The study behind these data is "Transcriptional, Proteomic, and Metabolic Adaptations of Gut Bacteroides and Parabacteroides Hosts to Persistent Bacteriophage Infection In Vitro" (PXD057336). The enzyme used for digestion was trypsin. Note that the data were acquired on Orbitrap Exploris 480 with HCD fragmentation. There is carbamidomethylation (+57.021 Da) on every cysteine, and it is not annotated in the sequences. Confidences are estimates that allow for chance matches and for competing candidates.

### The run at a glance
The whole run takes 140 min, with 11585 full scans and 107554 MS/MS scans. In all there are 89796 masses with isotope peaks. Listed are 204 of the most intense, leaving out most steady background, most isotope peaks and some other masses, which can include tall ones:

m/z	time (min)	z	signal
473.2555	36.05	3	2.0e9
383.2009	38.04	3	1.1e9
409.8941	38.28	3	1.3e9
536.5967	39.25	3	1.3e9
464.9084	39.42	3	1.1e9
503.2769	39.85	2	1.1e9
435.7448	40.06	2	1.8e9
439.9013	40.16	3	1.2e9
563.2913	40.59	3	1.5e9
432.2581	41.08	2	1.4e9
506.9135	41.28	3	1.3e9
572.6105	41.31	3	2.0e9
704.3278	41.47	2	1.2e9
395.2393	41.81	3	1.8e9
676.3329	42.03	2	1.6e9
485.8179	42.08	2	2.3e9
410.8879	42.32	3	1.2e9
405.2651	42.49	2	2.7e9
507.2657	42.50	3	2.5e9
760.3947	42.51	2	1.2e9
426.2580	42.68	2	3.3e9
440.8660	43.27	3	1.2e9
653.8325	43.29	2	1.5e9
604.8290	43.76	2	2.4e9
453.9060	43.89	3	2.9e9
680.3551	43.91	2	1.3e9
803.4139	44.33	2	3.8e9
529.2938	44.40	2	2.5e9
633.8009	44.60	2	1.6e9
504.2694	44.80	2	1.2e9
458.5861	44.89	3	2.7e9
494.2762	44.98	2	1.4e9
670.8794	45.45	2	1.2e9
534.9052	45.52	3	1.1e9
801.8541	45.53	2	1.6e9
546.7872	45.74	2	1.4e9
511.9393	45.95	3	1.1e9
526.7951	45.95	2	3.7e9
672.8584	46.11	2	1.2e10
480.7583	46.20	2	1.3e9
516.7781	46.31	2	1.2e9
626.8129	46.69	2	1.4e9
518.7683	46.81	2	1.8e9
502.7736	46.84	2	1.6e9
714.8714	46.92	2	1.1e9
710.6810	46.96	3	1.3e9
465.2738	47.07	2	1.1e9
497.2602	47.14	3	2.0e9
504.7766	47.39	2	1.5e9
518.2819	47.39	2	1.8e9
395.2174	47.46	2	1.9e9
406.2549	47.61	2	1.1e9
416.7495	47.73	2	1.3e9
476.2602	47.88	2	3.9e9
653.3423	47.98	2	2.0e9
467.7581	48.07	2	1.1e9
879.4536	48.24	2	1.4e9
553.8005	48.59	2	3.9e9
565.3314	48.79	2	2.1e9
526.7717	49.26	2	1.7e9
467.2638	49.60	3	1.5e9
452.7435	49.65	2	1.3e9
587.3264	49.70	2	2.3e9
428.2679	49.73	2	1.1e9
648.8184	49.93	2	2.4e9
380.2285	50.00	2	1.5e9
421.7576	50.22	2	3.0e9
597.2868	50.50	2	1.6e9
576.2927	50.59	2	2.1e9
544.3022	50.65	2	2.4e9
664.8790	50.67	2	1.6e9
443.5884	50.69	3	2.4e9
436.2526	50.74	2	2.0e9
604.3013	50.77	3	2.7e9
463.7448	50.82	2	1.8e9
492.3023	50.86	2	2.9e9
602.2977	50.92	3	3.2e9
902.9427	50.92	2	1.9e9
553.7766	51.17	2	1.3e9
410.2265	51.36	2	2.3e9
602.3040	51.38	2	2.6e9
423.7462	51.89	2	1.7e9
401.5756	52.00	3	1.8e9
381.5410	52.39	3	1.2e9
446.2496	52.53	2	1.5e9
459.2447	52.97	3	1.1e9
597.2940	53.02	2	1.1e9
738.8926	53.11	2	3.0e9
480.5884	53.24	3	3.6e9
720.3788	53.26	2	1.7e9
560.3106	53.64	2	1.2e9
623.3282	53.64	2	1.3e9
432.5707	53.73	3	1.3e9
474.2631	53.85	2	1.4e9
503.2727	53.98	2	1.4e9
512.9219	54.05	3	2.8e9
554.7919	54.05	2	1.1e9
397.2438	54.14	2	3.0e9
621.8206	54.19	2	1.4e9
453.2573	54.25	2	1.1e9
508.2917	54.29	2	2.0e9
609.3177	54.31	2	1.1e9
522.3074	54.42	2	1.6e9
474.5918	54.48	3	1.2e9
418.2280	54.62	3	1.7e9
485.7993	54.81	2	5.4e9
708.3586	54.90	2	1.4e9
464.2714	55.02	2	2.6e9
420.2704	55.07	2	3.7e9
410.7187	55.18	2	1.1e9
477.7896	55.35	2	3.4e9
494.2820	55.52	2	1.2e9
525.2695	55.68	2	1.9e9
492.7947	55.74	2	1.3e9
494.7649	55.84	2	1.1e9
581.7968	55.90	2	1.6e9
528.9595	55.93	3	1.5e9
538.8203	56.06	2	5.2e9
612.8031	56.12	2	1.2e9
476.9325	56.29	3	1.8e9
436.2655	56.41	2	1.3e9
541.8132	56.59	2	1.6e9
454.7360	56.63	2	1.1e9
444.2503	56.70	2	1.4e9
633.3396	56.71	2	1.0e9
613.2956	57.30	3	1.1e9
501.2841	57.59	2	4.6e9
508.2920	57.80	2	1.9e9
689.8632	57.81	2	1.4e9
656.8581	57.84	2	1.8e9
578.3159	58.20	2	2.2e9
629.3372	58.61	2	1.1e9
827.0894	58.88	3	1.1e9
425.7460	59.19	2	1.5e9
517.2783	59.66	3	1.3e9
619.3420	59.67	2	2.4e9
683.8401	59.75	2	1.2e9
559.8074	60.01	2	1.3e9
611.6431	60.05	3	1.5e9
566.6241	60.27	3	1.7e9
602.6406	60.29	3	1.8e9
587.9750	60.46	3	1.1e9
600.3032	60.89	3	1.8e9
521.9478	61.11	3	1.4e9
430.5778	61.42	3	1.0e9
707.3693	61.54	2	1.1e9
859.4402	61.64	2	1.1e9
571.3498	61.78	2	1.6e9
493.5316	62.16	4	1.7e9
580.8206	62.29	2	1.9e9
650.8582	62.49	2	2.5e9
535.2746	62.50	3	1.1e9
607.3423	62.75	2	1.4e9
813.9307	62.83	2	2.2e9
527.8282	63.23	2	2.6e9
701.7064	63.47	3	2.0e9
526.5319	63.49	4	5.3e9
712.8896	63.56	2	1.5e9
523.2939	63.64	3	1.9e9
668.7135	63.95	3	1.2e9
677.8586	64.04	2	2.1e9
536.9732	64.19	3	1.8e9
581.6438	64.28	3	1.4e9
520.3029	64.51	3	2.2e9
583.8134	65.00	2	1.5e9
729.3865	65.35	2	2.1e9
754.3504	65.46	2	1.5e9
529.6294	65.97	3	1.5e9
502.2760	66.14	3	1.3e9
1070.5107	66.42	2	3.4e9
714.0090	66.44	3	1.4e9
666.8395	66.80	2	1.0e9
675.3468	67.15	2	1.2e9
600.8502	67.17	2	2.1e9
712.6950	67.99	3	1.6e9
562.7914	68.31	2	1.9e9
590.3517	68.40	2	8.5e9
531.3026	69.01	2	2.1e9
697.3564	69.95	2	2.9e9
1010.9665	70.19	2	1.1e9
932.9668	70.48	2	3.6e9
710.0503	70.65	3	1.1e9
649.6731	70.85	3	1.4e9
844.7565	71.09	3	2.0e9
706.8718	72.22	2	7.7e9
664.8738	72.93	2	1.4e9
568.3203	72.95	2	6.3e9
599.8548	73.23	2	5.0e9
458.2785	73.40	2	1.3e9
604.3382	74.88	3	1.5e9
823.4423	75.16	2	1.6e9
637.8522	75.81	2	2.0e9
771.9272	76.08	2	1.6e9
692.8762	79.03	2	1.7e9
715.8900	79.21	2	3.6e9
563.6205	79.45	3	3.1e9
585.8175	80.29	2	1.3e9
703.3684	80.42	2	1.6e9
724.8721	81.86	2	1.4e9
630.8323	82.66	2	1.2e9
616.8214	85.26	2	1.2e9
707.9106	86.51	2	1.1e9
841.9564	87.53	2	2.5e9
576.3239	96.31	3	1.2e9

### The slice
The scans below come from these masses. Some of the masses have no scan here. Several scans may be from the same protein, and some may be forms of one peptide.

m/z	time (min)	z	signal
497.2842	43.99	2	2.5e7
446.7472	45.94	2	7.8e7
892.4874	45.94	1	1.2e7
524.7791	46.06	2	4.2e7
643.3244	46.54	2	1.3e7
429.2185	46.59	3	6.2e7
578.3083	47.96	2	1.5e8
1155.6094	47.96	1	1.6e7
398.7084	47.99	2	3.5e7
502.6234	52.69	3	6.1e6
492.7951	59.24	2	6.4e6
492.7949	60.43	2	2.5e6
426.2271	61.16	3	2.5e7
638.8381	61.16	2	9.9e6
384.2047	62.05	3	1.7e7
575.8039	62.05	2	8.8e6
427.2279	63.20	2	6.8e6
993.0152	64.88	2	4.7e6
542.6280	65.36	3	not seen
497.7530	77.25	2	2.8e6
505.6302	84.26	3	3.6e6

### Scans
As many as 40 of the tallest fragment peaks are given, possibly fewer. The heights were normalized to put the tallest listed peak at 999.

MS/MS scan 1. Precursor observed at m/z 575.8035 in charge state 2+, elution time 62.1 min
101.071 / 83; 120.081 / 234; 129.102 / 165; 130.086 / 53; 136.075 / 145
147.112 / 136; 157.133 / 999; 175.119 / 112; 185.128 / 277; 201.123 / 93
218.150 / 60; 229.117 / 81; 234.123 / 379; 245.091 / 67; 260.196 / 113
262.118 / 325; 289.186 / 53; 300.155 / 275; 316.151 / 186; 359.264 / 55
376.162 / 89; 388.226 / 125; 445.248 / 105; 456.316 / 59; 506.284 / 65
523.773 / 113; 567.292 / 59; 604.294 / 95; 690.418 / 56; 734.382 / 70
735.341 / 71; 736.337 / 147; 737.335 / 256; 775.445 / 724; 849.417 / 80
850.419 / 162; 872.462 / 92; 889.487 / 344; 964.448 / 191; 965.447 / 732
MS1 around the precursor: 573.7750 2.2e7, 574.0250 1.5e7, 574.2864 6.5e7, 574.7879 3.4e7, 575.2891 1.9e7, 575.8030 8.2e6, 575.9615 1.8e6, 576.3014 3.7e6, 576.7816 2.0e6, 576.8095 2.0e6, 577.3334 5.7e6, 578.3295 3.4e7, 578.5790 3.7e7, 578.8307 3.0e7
Ions assigned: y6+ at 775.445 | a2+ at 234.123 | y7+ at 889.487 | b2+ at 262.118 | immonium F at 120.081 | y6++ at 388.226 | y1+ at 175.119 | y7++ at 445.248 | y7-NH3+ at 872.462 | b3+ at 376.162 | b2-NH3+ at 245.091 | parent-NH3++ at 567.292
ID: NFNPFDLKR
Match confidence: 90%
Not ruled out: none

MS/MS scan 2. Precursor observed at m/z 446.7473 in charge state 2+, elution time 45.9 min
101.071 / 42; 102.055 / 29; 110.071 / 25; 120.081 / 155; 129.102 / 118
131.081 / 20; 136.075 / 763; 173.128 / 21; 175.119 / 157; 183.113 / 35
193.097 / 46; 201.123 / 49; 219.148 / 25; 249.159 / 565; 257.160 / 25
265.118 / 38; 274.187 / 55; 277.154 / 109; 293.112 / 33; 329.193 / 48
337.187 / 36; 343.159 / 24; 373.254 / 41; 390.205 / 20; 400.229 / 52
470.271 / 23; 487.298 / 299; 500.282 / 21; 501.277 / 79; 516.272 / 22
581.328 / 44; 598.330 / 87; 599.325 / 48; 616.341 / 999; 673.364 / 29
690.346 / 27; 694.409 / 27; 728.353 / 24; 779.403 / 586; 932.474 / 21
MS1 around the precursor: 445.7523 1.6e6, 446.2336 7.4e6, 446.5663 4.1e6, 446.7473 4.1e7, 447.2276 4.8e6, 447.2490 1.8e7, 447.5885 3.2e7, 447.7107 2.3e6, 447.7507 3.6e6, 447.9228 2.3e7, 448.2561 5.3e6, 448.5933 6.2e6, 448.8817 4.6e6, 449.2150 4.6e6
Ions assigned: y5+ at 616.341 | immonium Y at 136.075 | y6+ at 779.403 | a2+ at 249.159 | y4+ at 487.298 | y1+ at 175.119 | b2+ at 277.154 | y5-H2O+ at 598.330 | y2+ at 274.187 | y3+ at 373.254 | internal YE-CO at 265.118 | internal YE at 293.112 | immonium E at 102.055 | y2-NH3+ at 257.160 | internal ENV at 343.159 | y4-NH3+ at 470.271 | y6++ at 390.205
ID: LYENVVR
Match confidence: 99%
Not ruled out: none

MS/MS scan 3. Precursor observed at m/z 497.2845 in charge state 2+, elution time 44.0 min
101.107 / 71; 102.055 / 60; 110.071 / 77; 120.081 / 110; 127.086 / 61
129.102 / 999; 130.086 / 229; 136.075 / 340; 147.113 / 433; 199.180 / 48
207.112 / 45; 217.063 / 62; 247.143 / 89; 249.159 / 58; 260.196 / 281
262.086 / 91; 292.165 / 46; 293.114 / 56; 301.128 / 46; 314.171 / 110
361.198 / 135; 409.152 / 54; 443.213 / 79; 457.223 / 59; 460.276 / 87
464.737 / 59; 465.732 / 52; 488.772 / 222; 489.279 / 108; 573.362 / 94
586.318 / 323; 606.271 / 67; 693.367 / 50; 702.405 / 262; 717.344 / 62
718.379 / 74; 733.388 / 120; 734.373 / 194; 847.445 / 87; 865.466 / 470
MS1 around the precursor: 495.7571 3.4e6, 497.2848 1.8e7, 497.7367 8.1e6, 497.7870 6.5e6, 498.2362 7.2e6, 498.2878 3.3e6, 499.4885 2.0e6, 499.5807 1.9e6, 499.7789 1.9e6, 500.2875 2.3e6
Ions assigned: y1-H2O+ at 129.102 | y7+ at 865.466 | y1+ at 147.113 | immonium Y at 136.075 | y2+ at 260.196 | y6+ at 702.405 | y1-NH3+ at 130.086 | parent-NH3++ at 488.772 | b6+ at 734.373 | internal EIA at 314.171 | y5+ at 573.362 | y4+ at 460.276 | internal EIAE at 443.213 | a1+ at 101.107 | b6-NH3+ at 717.344 | immonium E at 102.055 | internal YE at 293.114 | b2+ at 292.165
ID: KYEIAEIK
Match confidence: 99%
Not ruled out: none

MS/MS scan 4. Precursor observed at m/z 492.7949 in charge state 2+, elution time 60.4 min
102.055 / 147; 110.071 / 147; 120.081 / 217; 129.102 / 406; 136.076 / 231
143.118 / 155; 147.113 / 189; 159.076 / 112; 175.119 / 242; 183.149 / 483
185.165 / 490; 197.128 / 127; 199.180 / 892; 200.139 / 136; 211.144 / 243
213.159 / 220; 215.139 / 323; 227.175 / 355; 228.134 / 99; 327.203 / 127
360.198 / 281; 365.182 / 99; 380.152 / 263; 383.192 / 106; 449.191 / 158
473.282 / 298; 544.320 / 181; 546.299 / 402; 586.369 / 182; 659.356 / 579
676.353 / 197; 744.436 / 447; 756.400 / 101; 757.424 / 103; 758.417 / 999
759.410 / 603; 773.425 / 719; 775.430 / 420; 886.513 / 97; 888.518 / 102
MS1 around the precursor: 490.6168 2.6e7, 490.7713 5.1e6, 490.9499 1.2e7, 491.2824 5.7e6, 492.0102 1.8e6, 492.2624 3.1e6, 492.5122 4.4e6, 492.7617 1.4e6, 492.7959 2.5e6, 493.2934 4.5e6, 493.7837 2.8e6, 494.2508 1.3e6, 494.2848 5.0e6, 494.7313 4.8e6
Ions assigned: y7+ at 758.417 | a2+ at 199.180 | y1-H2O+ at 129.102 | b2+ at 227.175 | y1+ at 147.113 | y5+ at 544.320
ID: ILVDRPSGK
Match confidence: 70%
Not ruled out: something unlisted (confidence 30%)
Further peaks fit a co-eluting peptide: ELGTLLGQR, charge 2, m/z 493.79; its peaks: y1+ at 175.119 | y3+ at 360.198 | y4+ at 473.282 | y5+ at 586.369 | y7+ at 744.436

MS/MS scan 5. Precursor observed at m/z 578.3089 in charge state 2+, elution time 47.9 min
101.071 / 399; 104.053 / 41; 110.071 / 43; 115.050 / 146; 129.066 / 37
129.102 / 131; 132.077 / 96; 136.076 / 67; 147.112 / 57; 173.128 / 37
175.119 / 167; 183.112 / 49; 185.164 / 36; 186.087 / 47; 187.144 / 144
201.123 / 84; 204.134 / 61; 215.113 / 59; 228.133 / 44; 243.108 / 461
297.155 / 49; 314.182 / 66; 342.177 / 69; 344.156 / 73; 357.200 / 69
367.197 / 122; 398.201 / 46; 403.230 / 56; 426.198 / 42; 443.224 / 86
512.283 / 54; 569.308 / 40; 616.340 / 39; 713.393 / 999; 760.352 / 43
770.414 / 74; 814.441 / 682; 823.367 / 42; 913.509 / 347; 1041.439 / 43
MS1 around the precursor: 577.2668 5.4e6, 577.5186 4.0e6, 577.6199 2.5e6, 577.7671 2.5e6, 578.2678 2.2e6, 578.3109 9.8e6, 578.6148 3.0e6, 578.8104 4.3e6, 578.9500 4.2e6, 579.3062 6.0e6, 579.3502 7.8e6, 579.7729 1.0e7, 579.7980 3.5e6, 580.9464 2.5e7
Ions assigned: y6+ at 713.393 | y7+ at 814.441 | b3+ at 243.108 | immonium Q at 101.071 | y8+ at 913.509 | y1+ at 175.119 | b2+ at 115.050 | b5+ at 443.224 | internal VT at 201.123 | b4+ at 342.177 | y6++ at 357.200 | a4+ at 314.182 | a3+ at 215.113 | y3+ at 403.230 | y9-H2O++ at 512.283 | internal VT-H2O at 183.112 | internal GQ at 186.087 | internal QV at 228.133 | b5-NH3+ at 426.198 | parent-H2O++ at 569.308 | y5+ at 616.340 | internal VT-CO at 173.128
ID: GGQVTPNVIDR
Match confidence: 99%
Not ruled out: none

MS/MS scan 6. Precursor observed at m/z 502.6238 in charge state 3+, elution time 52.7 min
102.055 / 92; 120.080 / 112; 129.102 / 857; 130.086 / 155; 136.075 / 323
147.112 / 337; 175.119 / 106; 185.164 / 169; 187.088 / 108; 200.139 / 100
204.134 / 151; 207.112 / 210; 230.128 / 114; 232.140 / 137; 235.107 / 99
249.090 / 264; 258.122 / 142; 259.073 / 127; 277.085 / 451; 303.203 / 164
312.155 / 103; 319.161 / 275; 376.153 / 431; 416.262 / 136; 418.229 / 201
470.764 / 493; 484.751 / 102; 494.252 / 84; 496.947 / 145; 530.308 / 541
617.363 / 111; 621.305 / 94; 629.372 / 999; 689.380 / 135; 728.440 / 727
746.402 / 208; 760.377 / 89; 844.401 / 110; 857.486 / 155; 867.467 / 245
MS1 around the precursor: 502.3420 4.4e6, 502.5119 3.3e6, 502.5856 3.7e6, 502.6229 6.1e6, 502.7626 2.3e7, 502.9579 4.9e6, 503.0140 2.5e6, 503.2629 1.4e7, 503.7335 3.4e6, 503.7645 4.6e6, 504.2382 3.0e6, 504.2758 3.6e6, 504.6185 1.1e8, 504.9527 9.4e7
Ions assigned: y1-H2O+ at 129.102 | y1+ at 147.112 | immonium Y at 136.075 | y3+ at 303.203 | y1-NH3+ at 130.086 | parent-NH3+++ at 496.947 | y12++ at 689.380 | immonium E at 102.055
ID: KYEIAEIKVEGVK
Match confidence: 90%
Not ruled out: none
Further peaks fit a co-eluting peptide: M[Oxidation]EVVNALGR, charge 2, m/z 502.76; its peaks: y1+ at 175.119 | y2+ at 232.140 | b2+ at 277.085 | b3+ at 376.153 | y4+ at 416.262 | y5+ at 530.308 | y6+ at 629.372 | y7+ at 728.440 | y8+ at 857.486

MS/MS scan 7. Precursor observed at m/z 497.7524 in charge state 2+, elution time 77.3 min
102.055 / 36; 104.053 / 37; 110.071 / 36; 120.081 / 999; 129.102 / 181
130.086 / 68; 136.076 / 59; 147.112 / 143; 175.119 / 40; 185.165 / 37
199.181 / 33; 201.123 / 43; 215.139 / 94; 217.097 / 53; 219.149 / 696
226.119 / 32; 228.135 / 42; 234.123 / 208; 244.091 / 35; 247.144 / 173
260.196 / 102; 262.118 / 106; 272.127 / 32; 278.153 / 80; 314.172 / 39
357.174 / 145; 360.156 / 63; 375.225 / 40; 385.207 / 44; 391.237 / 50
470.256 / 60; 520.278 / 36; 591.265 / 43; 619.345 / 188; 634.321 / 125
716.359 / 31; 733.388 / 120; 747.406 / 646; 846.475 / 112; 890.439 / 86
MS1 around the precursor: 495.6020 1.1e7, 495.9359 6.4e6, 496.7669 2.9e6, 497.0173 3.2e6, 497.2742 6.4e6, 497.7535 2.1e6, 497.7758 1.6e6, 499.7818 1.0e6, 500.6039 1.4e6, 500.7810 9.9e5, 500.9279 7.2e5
Against scan 1, this peptide measures about 156.10 Da lighter. Shared peaks include scan 1's b2+. Moved by the same mass: scan 1's y6+ to 619.345 (y5+ here), y7+ to 733.388 (y6+ here).
Ions assigned: immonium F at 120.081 | a2+ at 234.123 | y5+ at 619.345 | y1-H2O+ at 129.102 | y1+ at 147.112 | y6+ at 733.388 | b2+ at 262.118 | y2+ at 260.196 | y1-NH3+ at 130.086 | internal PFD at 360.156 | y3+ at 375.225 | y6-NH3+ at 716.359
ID: NFNPFDLK
Match confidence: 99%
Not ruled out: none
Further peaks fit a co-eluting peptide: FVLNELMK, charge 2, m/z 497.28; its peaks: b2+ at 247.144 | y2+ at 278.153 | y3+ at 391.237 | y4+ at 520.278 | y5+ at 634.321 | y6+ at 747.406 | y7+ at 846.475

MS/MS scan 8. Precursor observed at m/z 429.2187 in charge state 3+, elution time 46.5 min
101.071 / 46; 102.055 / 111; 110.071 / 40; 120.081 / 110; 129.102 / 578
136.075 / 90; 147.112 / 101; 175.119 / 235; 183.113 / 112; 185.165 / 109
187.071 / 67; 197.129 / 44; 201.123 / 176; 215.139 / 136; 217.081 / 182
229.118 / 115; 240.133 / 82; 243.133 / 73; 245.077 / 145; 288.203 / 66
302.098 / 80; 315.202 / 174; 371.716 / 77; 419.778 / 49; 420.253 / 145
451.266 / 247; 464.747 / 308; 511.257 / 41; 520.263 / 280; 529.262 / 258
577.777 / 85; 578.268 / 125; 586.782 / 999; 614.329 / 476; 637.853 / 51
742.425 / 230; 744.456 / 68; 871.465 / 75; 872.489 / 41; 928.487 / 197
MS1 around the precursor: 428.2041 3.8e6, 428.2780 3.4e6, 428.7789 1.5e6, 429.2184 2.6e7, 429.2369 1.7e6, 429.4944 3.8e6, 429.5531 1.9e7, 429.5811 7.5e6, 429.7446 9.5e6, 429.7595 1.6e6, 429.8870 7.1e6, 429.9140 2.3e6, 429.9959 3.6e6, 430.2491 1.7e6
Ions assigned: y9++ at 586.782 | y4+ at 614.329 | y7++ at 464.747 | y8-H2O++ at 520.263 | y3+ at 451.266 | y1+ at 175.119 | y5+ at 742.425 | y7+ at 928.487 | internal DE-CO at 217.081 | a2+ at 201.123 | internal DE at 245.077 | y9-NH3++ at 578.268 | b2+ at 229.118 | immonium E at 102.055 | immonium Y at 136.075 | y9-H2O++ at 577.777 | internal DEG at 302.098 | y5++ at 371.716 | y6+ at 871.465 | internal EG at 187.071 | y2+ at 288.203
ID: IDEGEKYYLR
Match confidence: 99%
Not ruled out: none

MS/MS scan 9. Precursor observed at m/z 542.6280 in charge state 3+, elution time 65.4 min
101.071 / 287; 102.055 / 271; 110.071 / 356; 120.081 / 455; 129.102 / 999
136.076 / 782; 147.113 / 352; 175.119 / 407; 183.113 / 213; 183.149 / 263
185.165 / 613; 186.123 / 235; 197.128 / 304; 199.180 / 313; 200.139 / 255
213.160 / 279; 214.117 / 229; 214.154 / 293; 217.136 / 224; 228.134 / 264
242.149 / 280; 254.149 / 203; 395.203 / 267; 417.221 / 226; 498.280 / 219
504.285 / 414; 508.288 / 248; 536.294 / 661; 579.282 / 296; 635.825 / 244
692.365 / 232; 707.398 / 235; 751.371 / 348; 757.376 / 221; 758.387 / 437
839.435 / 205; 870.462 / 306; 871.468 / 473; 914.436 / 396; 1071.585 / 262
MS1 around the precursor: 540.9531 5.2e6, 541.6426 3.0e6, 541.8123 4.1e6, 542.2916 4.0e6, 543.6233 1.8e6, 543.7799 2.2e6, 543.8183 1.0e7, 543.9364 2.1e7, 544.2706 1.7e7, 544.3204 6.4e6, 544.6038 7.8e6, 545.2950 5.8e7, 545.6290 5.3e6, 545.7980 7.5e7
Ions assigned: immonium Y at 136.076 | parent-H2O+++ at 536.294 | y1+ at 175.119 | y7+ at 914.436 | y6+ at 751.371 | y9++ at 579.282 | a2+ at 214.154 | a1+ at 101.071 | b2+ at 242.149 | immonium E at 102.055 | y3+ at 395.203 | y4+ at 508.288 | y10++ at 635.825 | y11++ at 692.365
ID: QLIIDKYNELGYR as its M+1 isotope
Match confidence: 99%
Not ruled out: none

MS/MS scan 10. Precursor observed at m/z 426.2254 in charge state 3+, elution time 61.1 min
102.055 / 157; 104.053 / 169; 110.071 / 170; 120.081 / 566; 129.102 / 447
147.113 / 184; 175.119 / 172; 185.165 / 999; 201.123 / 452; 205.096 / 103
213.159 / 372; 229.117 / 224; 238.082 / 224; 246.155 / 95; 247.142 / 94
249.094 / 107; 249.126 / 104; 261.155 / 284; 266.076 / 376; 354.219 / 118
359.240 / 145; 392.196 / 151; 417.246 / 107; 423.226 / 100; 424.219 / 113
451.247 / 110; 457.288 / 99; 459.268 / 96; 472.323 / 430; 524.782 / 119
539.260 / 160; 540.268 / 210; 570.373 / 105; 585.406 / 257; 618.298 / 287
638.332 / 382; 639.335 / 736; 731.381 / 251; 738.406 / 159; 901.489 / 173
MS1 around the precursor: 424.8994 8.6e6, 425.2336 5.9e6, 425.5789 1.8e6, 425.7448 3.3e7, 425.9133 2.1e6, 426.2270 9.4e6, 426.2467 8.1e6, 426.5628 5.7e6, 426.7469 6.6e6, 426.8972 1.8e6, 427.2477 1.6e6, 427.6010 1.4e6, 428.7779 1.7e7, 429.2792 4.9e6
Ions assigned: immonium F at 120.081 | a2+ at 201.123 | y1-H2O+ at 129.102 | y5+ at 618.298 | y2+ at 261.155 | y6+ at 731.381 | b2+ at 229.117 | y1+ at 147.113 | y8+ at 901.489 | immonium H at 110.071 | immonium E at 102.055 | y9++ at 524.782 | y3+ at 424.219 | y8++ at 451.247
ID: VEFGLLGHYNK
Match confidence: 99%
Not ruled out: none

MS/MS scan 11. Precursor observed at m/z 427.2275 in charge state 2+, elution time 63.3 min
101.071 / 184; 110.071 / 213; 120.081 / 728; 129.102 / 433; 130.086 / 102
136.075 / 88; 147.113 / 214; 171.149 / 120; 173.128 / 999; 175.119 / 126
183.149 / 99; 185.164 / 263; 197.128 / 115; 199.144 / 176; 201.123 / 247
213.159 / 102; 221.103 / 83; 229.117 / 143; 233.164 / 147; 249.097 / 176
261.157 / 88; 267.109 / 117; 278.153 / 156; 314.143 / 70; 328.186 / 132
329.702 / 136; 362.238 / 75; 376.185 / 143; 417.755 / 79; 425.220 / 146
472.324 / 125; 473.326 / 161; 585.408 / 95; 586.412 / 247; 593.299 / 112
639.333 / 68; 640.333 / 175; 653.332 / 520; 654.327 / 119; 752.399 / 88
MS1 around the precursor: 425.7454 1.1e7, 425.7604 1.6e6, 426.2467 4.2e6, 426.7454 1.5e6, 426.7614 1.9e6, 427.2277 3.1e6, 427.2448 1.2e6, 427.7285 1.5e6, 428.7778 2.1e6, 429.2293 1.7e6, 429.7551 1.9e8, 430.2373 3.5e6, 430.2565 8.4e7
Ions assigned: a2+ at 173.128 | immonium F at 120.081 | y5+ at 653.332 | y1-H2O+ at 129.102 | b2+ at 201.123 | y1+ at 147.113 | y2+ at 278.153 | y3+ at 425.220 | internal DIF at 376.185 | internal DI at 229.117 | internal VDI at 328.186 | y1-NH3+ at 130.086 | y6+ at 752.399
ID: TVDIFMK
Match confidence: 98%
Not ruled out: none

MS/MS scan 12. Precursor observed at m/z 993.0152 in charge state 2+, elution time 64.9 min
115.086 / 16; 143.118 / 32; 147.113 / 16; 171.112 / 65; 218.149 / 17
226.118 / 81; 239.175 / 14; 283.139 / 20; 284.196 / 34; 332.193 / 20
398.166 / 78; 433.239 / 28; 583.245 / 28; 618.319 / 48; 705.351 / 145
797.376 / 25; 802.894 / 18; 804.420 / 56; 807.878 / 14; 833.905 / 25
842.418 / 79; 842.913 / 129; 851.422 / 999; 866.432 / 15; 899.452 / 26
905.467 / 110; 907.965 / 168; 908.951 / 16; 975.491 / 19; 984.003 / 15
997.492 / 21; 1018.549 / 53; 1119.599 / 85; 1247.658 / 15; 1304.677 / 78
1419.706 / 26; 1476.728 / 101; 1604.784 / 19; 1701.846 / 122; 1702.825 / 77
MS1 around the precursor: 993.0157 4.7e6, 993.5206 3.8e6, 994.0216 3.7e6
Ions assigned: y17++ at 851.422 | y18++ at 907.965 | y7+ at 705.351 | y17-NH3++ at 842.913 | y17+ at 1701.846 | y9+ at 905.467 | y15+ at 1476.728 | y11+ at 1119.599 | internal PQ at 226.118 | y17-H2O++ at 842.418 | y13+ at 1304.677 | internal PQGD at 398.166 | b2+ at 171.112 | y8+ at 804.420 | y10+ at 1018.549 | y6+ at 618.319 | b3+ at 284.196 | a2+ at 143.118 | y4+ at 433.239 | internal PQGDGQ at 583.245 | y18-NH3++ at 899.452 | y14+ at 1419.706 | internal PQG at 283.139 | y3+ at 332.193 | y16+ at 1604.784 | y16++ at 802.894 | y2+ at 218.149 | y1+ at 147.113 | y12+ at 1247.658 | parent-H2O++ at 984.003 | b9+ at 866.432
ID: GILPQGDGQTLTVSGQTNAK
Match confidence: 99%
Not ruled out: none

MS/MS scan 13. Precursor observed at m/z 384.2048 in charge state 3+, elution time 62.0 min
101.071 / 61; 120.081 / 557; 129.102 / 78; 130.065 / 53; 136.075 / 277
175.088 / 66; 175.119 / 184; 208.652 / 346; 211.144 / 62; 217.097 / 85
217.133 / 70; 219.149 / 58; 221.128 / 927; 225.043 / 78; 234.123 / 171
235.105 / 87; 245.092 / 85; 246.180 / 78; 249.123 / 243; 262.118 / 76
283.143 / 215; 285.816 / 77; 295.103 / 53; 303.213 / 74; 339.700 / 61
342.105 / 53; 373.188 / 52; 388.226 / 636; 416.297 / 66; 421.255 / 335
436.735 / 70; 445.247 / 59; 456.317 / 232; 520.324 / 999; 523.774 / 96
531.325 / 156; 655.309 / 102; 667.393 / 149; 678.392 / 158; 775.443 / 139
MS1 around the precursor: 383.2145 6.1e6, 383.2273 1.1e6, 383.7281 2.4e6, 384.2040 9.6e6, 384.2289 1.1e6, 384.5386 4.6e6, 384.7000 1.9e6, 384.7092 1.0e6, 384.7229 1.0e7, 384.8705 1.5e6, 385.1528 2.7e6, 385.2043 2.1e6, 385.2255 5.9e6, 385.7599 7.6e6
The same neutral mass as scan 1, in a different charge state and at about the same time. Recurring here: scan 1's b2+, y1+, y6+, y6++ and y7++.
Ions assigned: y6++ at 388.226 | immonium F at 120.081 | y3++ at 208.652 | y1+ at 175.119 | a2+ at 234.123 | y5+ at 678.392 | y4+ at 531.325 | y6+ at 775.443 | b2-NH3+ at 245.092 | b2+ at 262.118 | y2+ at 303.213 | y7-NH3++ at 436.735 | y3+ at 416.297 | y5++ at 339.700 | y7++ at 445.247
ID: NFNPFDLKR
Match confidence: 99%
Not ruled out: none

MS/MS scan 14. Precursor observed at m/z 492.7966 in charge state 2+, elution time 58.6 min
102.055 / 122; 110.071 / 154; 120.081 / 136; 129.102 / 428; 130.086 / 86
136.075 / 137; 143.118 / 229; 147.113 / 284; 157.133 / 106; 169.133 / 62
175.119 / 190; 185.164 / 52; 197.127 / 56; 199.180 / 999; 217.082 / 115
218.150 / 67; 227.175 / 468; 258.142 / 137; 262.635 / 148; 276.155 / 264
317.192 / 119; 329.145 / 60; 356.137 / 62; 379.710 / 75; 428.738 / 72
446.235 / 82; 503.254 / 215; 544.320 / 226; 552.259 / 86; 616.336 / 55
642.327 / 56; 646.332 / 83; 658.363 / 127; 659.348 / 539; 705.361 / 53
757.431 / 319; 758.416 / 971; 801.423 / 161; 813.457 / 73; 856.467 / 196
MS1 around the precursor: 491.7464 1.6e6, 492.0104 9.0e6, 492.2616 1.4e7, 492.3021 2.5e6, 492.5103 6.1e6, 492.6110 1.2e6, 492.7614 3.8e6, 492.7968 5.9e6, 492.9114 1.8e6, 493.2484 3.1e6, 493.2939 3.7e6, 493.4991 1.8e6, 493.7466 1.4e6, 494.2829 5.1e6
Ions assigned: a2+ at 199.180 | y7+ at 758.416 | y6+ at 659.348 | b2+ at 227.175 | y1-H2O+ at 129.102 | y1+ at 147.113 | y5+ at 544.320 | y1-NH3+ at 130.086 | y7++ at 379.710
ID: ILVDRPSGK
Match confidence: 80%
Not ruled out: something unlisted (confidence 20%)
Further peaks fit a co-eluting peptide: AM[Oxidation]HPVLEELKGQIGEAAR, charge 4, m/z 492.01; its peaks: y1+ at 175.119 | y3+ at 317.192 | b3+ at 356.137 | y4+ at 446.235 | y5+ at 503.254 | b5+ at 552.259 | y6+ at 616.336 | y8+ at 801.423

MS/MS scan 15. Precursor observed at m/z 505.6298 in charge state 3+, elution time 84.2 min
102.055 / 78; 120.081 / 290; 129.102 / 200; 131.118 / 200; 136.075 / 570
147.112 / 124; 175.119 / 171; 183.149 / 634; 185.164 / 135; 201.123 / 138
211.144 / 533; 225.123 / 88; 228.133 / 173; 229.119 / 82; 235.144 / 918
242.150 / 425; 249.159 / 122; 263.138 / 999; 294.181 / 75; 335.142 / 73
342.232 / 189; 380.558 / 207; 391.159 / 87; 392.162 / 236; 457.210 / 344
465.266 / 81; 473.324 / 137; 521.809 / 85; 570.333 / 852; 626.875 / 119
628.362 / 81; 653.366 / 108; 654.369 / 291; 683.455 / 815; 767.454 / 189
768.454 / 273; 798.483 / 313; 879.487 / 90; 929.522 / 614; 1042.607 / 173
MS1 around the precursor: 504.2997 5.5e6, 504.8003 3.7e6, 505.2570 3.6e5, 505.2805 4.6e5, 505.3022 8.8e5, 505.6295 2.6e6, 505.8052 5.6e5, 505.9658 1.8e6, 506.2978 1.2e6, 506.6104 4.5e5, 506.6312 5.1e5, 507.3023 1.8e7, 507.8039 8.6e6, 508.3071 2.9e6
Ions assigned: b2+ at 263.138 | a2+ at 235.144 | y10++ at 570.333 | y6+ at 683.455 | internal IP-CO at 183.149 | y8+ at 929.522 | immonium Y at 136.075 | internal IP at 211.144 | internal PLMD at 457.210 | y7+ at 798.483 | y10+++ at 380.558 | y6++ at 342.232 | y9+ at 1042.607 | y1+ at 175.119 | y4+ at 473.324 | y11++ at 626.875 | y9++ at 521.809 | y8++ at 465.266
ID: VYIPLMDPIAVKR
Match confidence: 99%
Not ruled out: none

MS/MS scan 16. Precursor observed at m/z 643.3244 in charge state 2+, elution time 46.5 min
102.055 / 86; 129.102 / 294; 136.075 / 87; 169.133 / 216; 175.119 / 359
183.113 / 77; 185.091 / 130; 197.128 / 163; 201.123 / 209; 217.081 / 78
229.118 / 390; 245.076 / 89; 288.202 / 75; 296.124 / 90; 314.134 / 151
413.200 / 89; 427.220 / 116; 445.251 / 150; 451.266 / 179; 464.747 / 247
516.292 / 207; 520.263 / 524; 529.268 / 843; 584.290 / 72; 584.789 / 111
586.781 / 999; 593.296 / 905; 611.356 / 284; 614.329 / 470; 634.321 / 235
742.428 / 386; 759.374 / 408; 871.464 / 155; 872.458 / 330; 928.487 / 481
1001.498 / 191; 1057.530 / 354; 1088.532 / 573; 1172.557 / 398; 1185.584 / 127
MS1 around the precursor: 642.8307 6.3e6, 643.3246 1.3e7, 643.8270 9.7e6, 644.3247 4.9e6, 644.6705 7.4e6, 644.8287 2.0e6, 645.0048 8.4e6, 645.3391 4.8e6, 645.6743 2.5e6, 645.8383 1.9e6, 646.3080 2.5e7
Same neutral mass as scan 8, at another charge and at about the same time. Shared peaks include scan 8's y2+, y3+, y4+, y5+, y6+, y7+, y7++ and y9++.
Ions assigned: y9++ at 586.781 | y8++ at 529.268 | y8-H2O++ at 520.263 | y7+ at 928.487 | y4+ at 614.329 | y9+ at 1172.557 | b2+ at 229.118 | y5+ at 742.428 | y1+ at 175.119 | y8+ at 1057.530 | y7++ at 464.747 | parent-H2O++ at 634.321 | a2+ at 201.123 | y3+ at 451.266 | y6+ at 871.464 | internal DE at 245.076 | immonium Y at 136.075 | immonium E at 102.055 | internal DE-CO at 217.081 | y2+ at 288.202
ID: IDEGEKYYLR
Match confidence: 99%
Not ruled out: none

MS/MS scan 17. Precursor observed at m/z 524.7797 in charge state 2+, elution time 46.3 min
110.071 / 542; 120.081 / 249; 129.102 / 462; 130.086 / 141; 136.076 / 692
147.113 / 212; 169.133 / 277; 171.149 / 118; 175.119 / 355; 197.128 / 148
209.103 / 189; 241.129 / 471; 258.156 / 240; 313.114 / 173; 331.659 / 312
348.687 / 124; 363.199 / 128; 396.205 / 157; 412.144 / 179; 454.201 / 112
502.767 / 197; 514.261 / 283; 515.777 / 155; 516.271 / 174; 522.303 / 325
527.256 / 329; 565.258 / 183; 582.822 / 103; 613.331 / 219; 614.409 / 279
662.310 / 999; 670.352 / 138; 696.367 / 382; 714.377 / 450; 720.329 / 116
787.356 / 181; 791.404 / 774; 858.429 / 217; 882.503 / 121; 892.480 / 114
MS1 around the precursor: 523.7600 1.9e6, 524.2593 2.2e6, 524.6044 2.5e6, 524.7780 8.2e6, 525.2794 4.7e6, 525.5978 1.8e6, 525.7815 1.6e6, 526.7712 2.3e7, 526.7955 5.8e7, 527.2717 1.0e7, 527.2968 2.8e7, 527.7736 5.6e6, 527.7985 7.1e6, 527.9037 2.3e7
Ions assigned: y7+ at 791.404 | b2-NH3+ at 241.129 | y1+ at 175.119 | b5+ at 527.256 | y4+ at 522.303 | immonium F at 120.081 | b2+ at 258.156 | parent-NH3++ at 516.271 | y7++ at 396.205 | parent-H2O++ at 515.777
ID: TRPGDLFSR
Match confidence: 90%
Not ruled out: none

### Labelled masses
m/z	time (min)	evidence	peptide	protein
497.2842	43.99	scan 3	KYEIAEIK	bamA
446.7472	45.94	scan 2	LYENVVR	bamA
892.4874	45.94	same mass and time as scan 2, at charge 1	LYENVVR	bamA
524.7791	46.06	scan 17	TRPGDLFSR	bamA
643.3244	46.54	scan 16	IDEGEKYYLR	bamA
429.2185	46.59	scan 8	IDEGEKYYLR	bamA
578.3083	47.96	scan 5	GGQVTPNVIDR	bamA
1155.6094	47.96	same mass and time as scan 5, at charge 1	GGQVTPNVIDR	bamA
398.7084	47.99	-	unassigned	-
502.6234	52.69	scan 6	KYEIAEIKVEGVK	bamA
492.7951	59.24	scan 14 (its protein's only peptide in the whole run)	ILVDRPSGK (uncertain)	Pectin lyase fold/virulence factor (Q8A938), if the peptide is right (rests on one peptide)
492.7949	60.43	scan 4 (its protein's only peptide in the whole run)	ILVDRPSGK (uncertain)	Pectin lyase fold/virulence factor (Q8A938), if the peptide is right (rests on one peptide)
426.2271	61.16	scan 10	VEFGLLGHYNK	bamA
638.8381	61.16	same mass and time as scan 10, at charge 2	VEFGLLGHYNK	bamA
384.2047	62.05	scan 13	NFNPFDLKR	bamA
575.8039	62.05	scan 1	NFNPFDLKR	bamA
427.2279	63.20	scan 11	TVDIFMK	bamA
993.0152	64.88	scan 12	GILPQGDGQTLTVSGQTNAK	bamA
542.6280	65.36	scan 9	QLIIDKYNELGYR as its M+1 isotope	bamA
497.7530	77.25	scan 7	NFNPFDLK	bamA
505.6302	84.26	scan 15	VYIPLMDPIAVKR	bamA

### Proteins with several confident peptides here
- Scans 1, 2, 3, 5, 6, 7, 8, 9, 10, 11, 12, 13, 15, 16 and 17: 13 peptides of Outer membrane protein assembly factor BamA (bamA, A0AAQ0LKD3, Bacteroides intestinalis). These scans cover residues 47-59, 150-160, 255-267, 283-299, 393-399, 404-412, 496-515, 713-725, 733-743 and 826-834 of its 880 residues.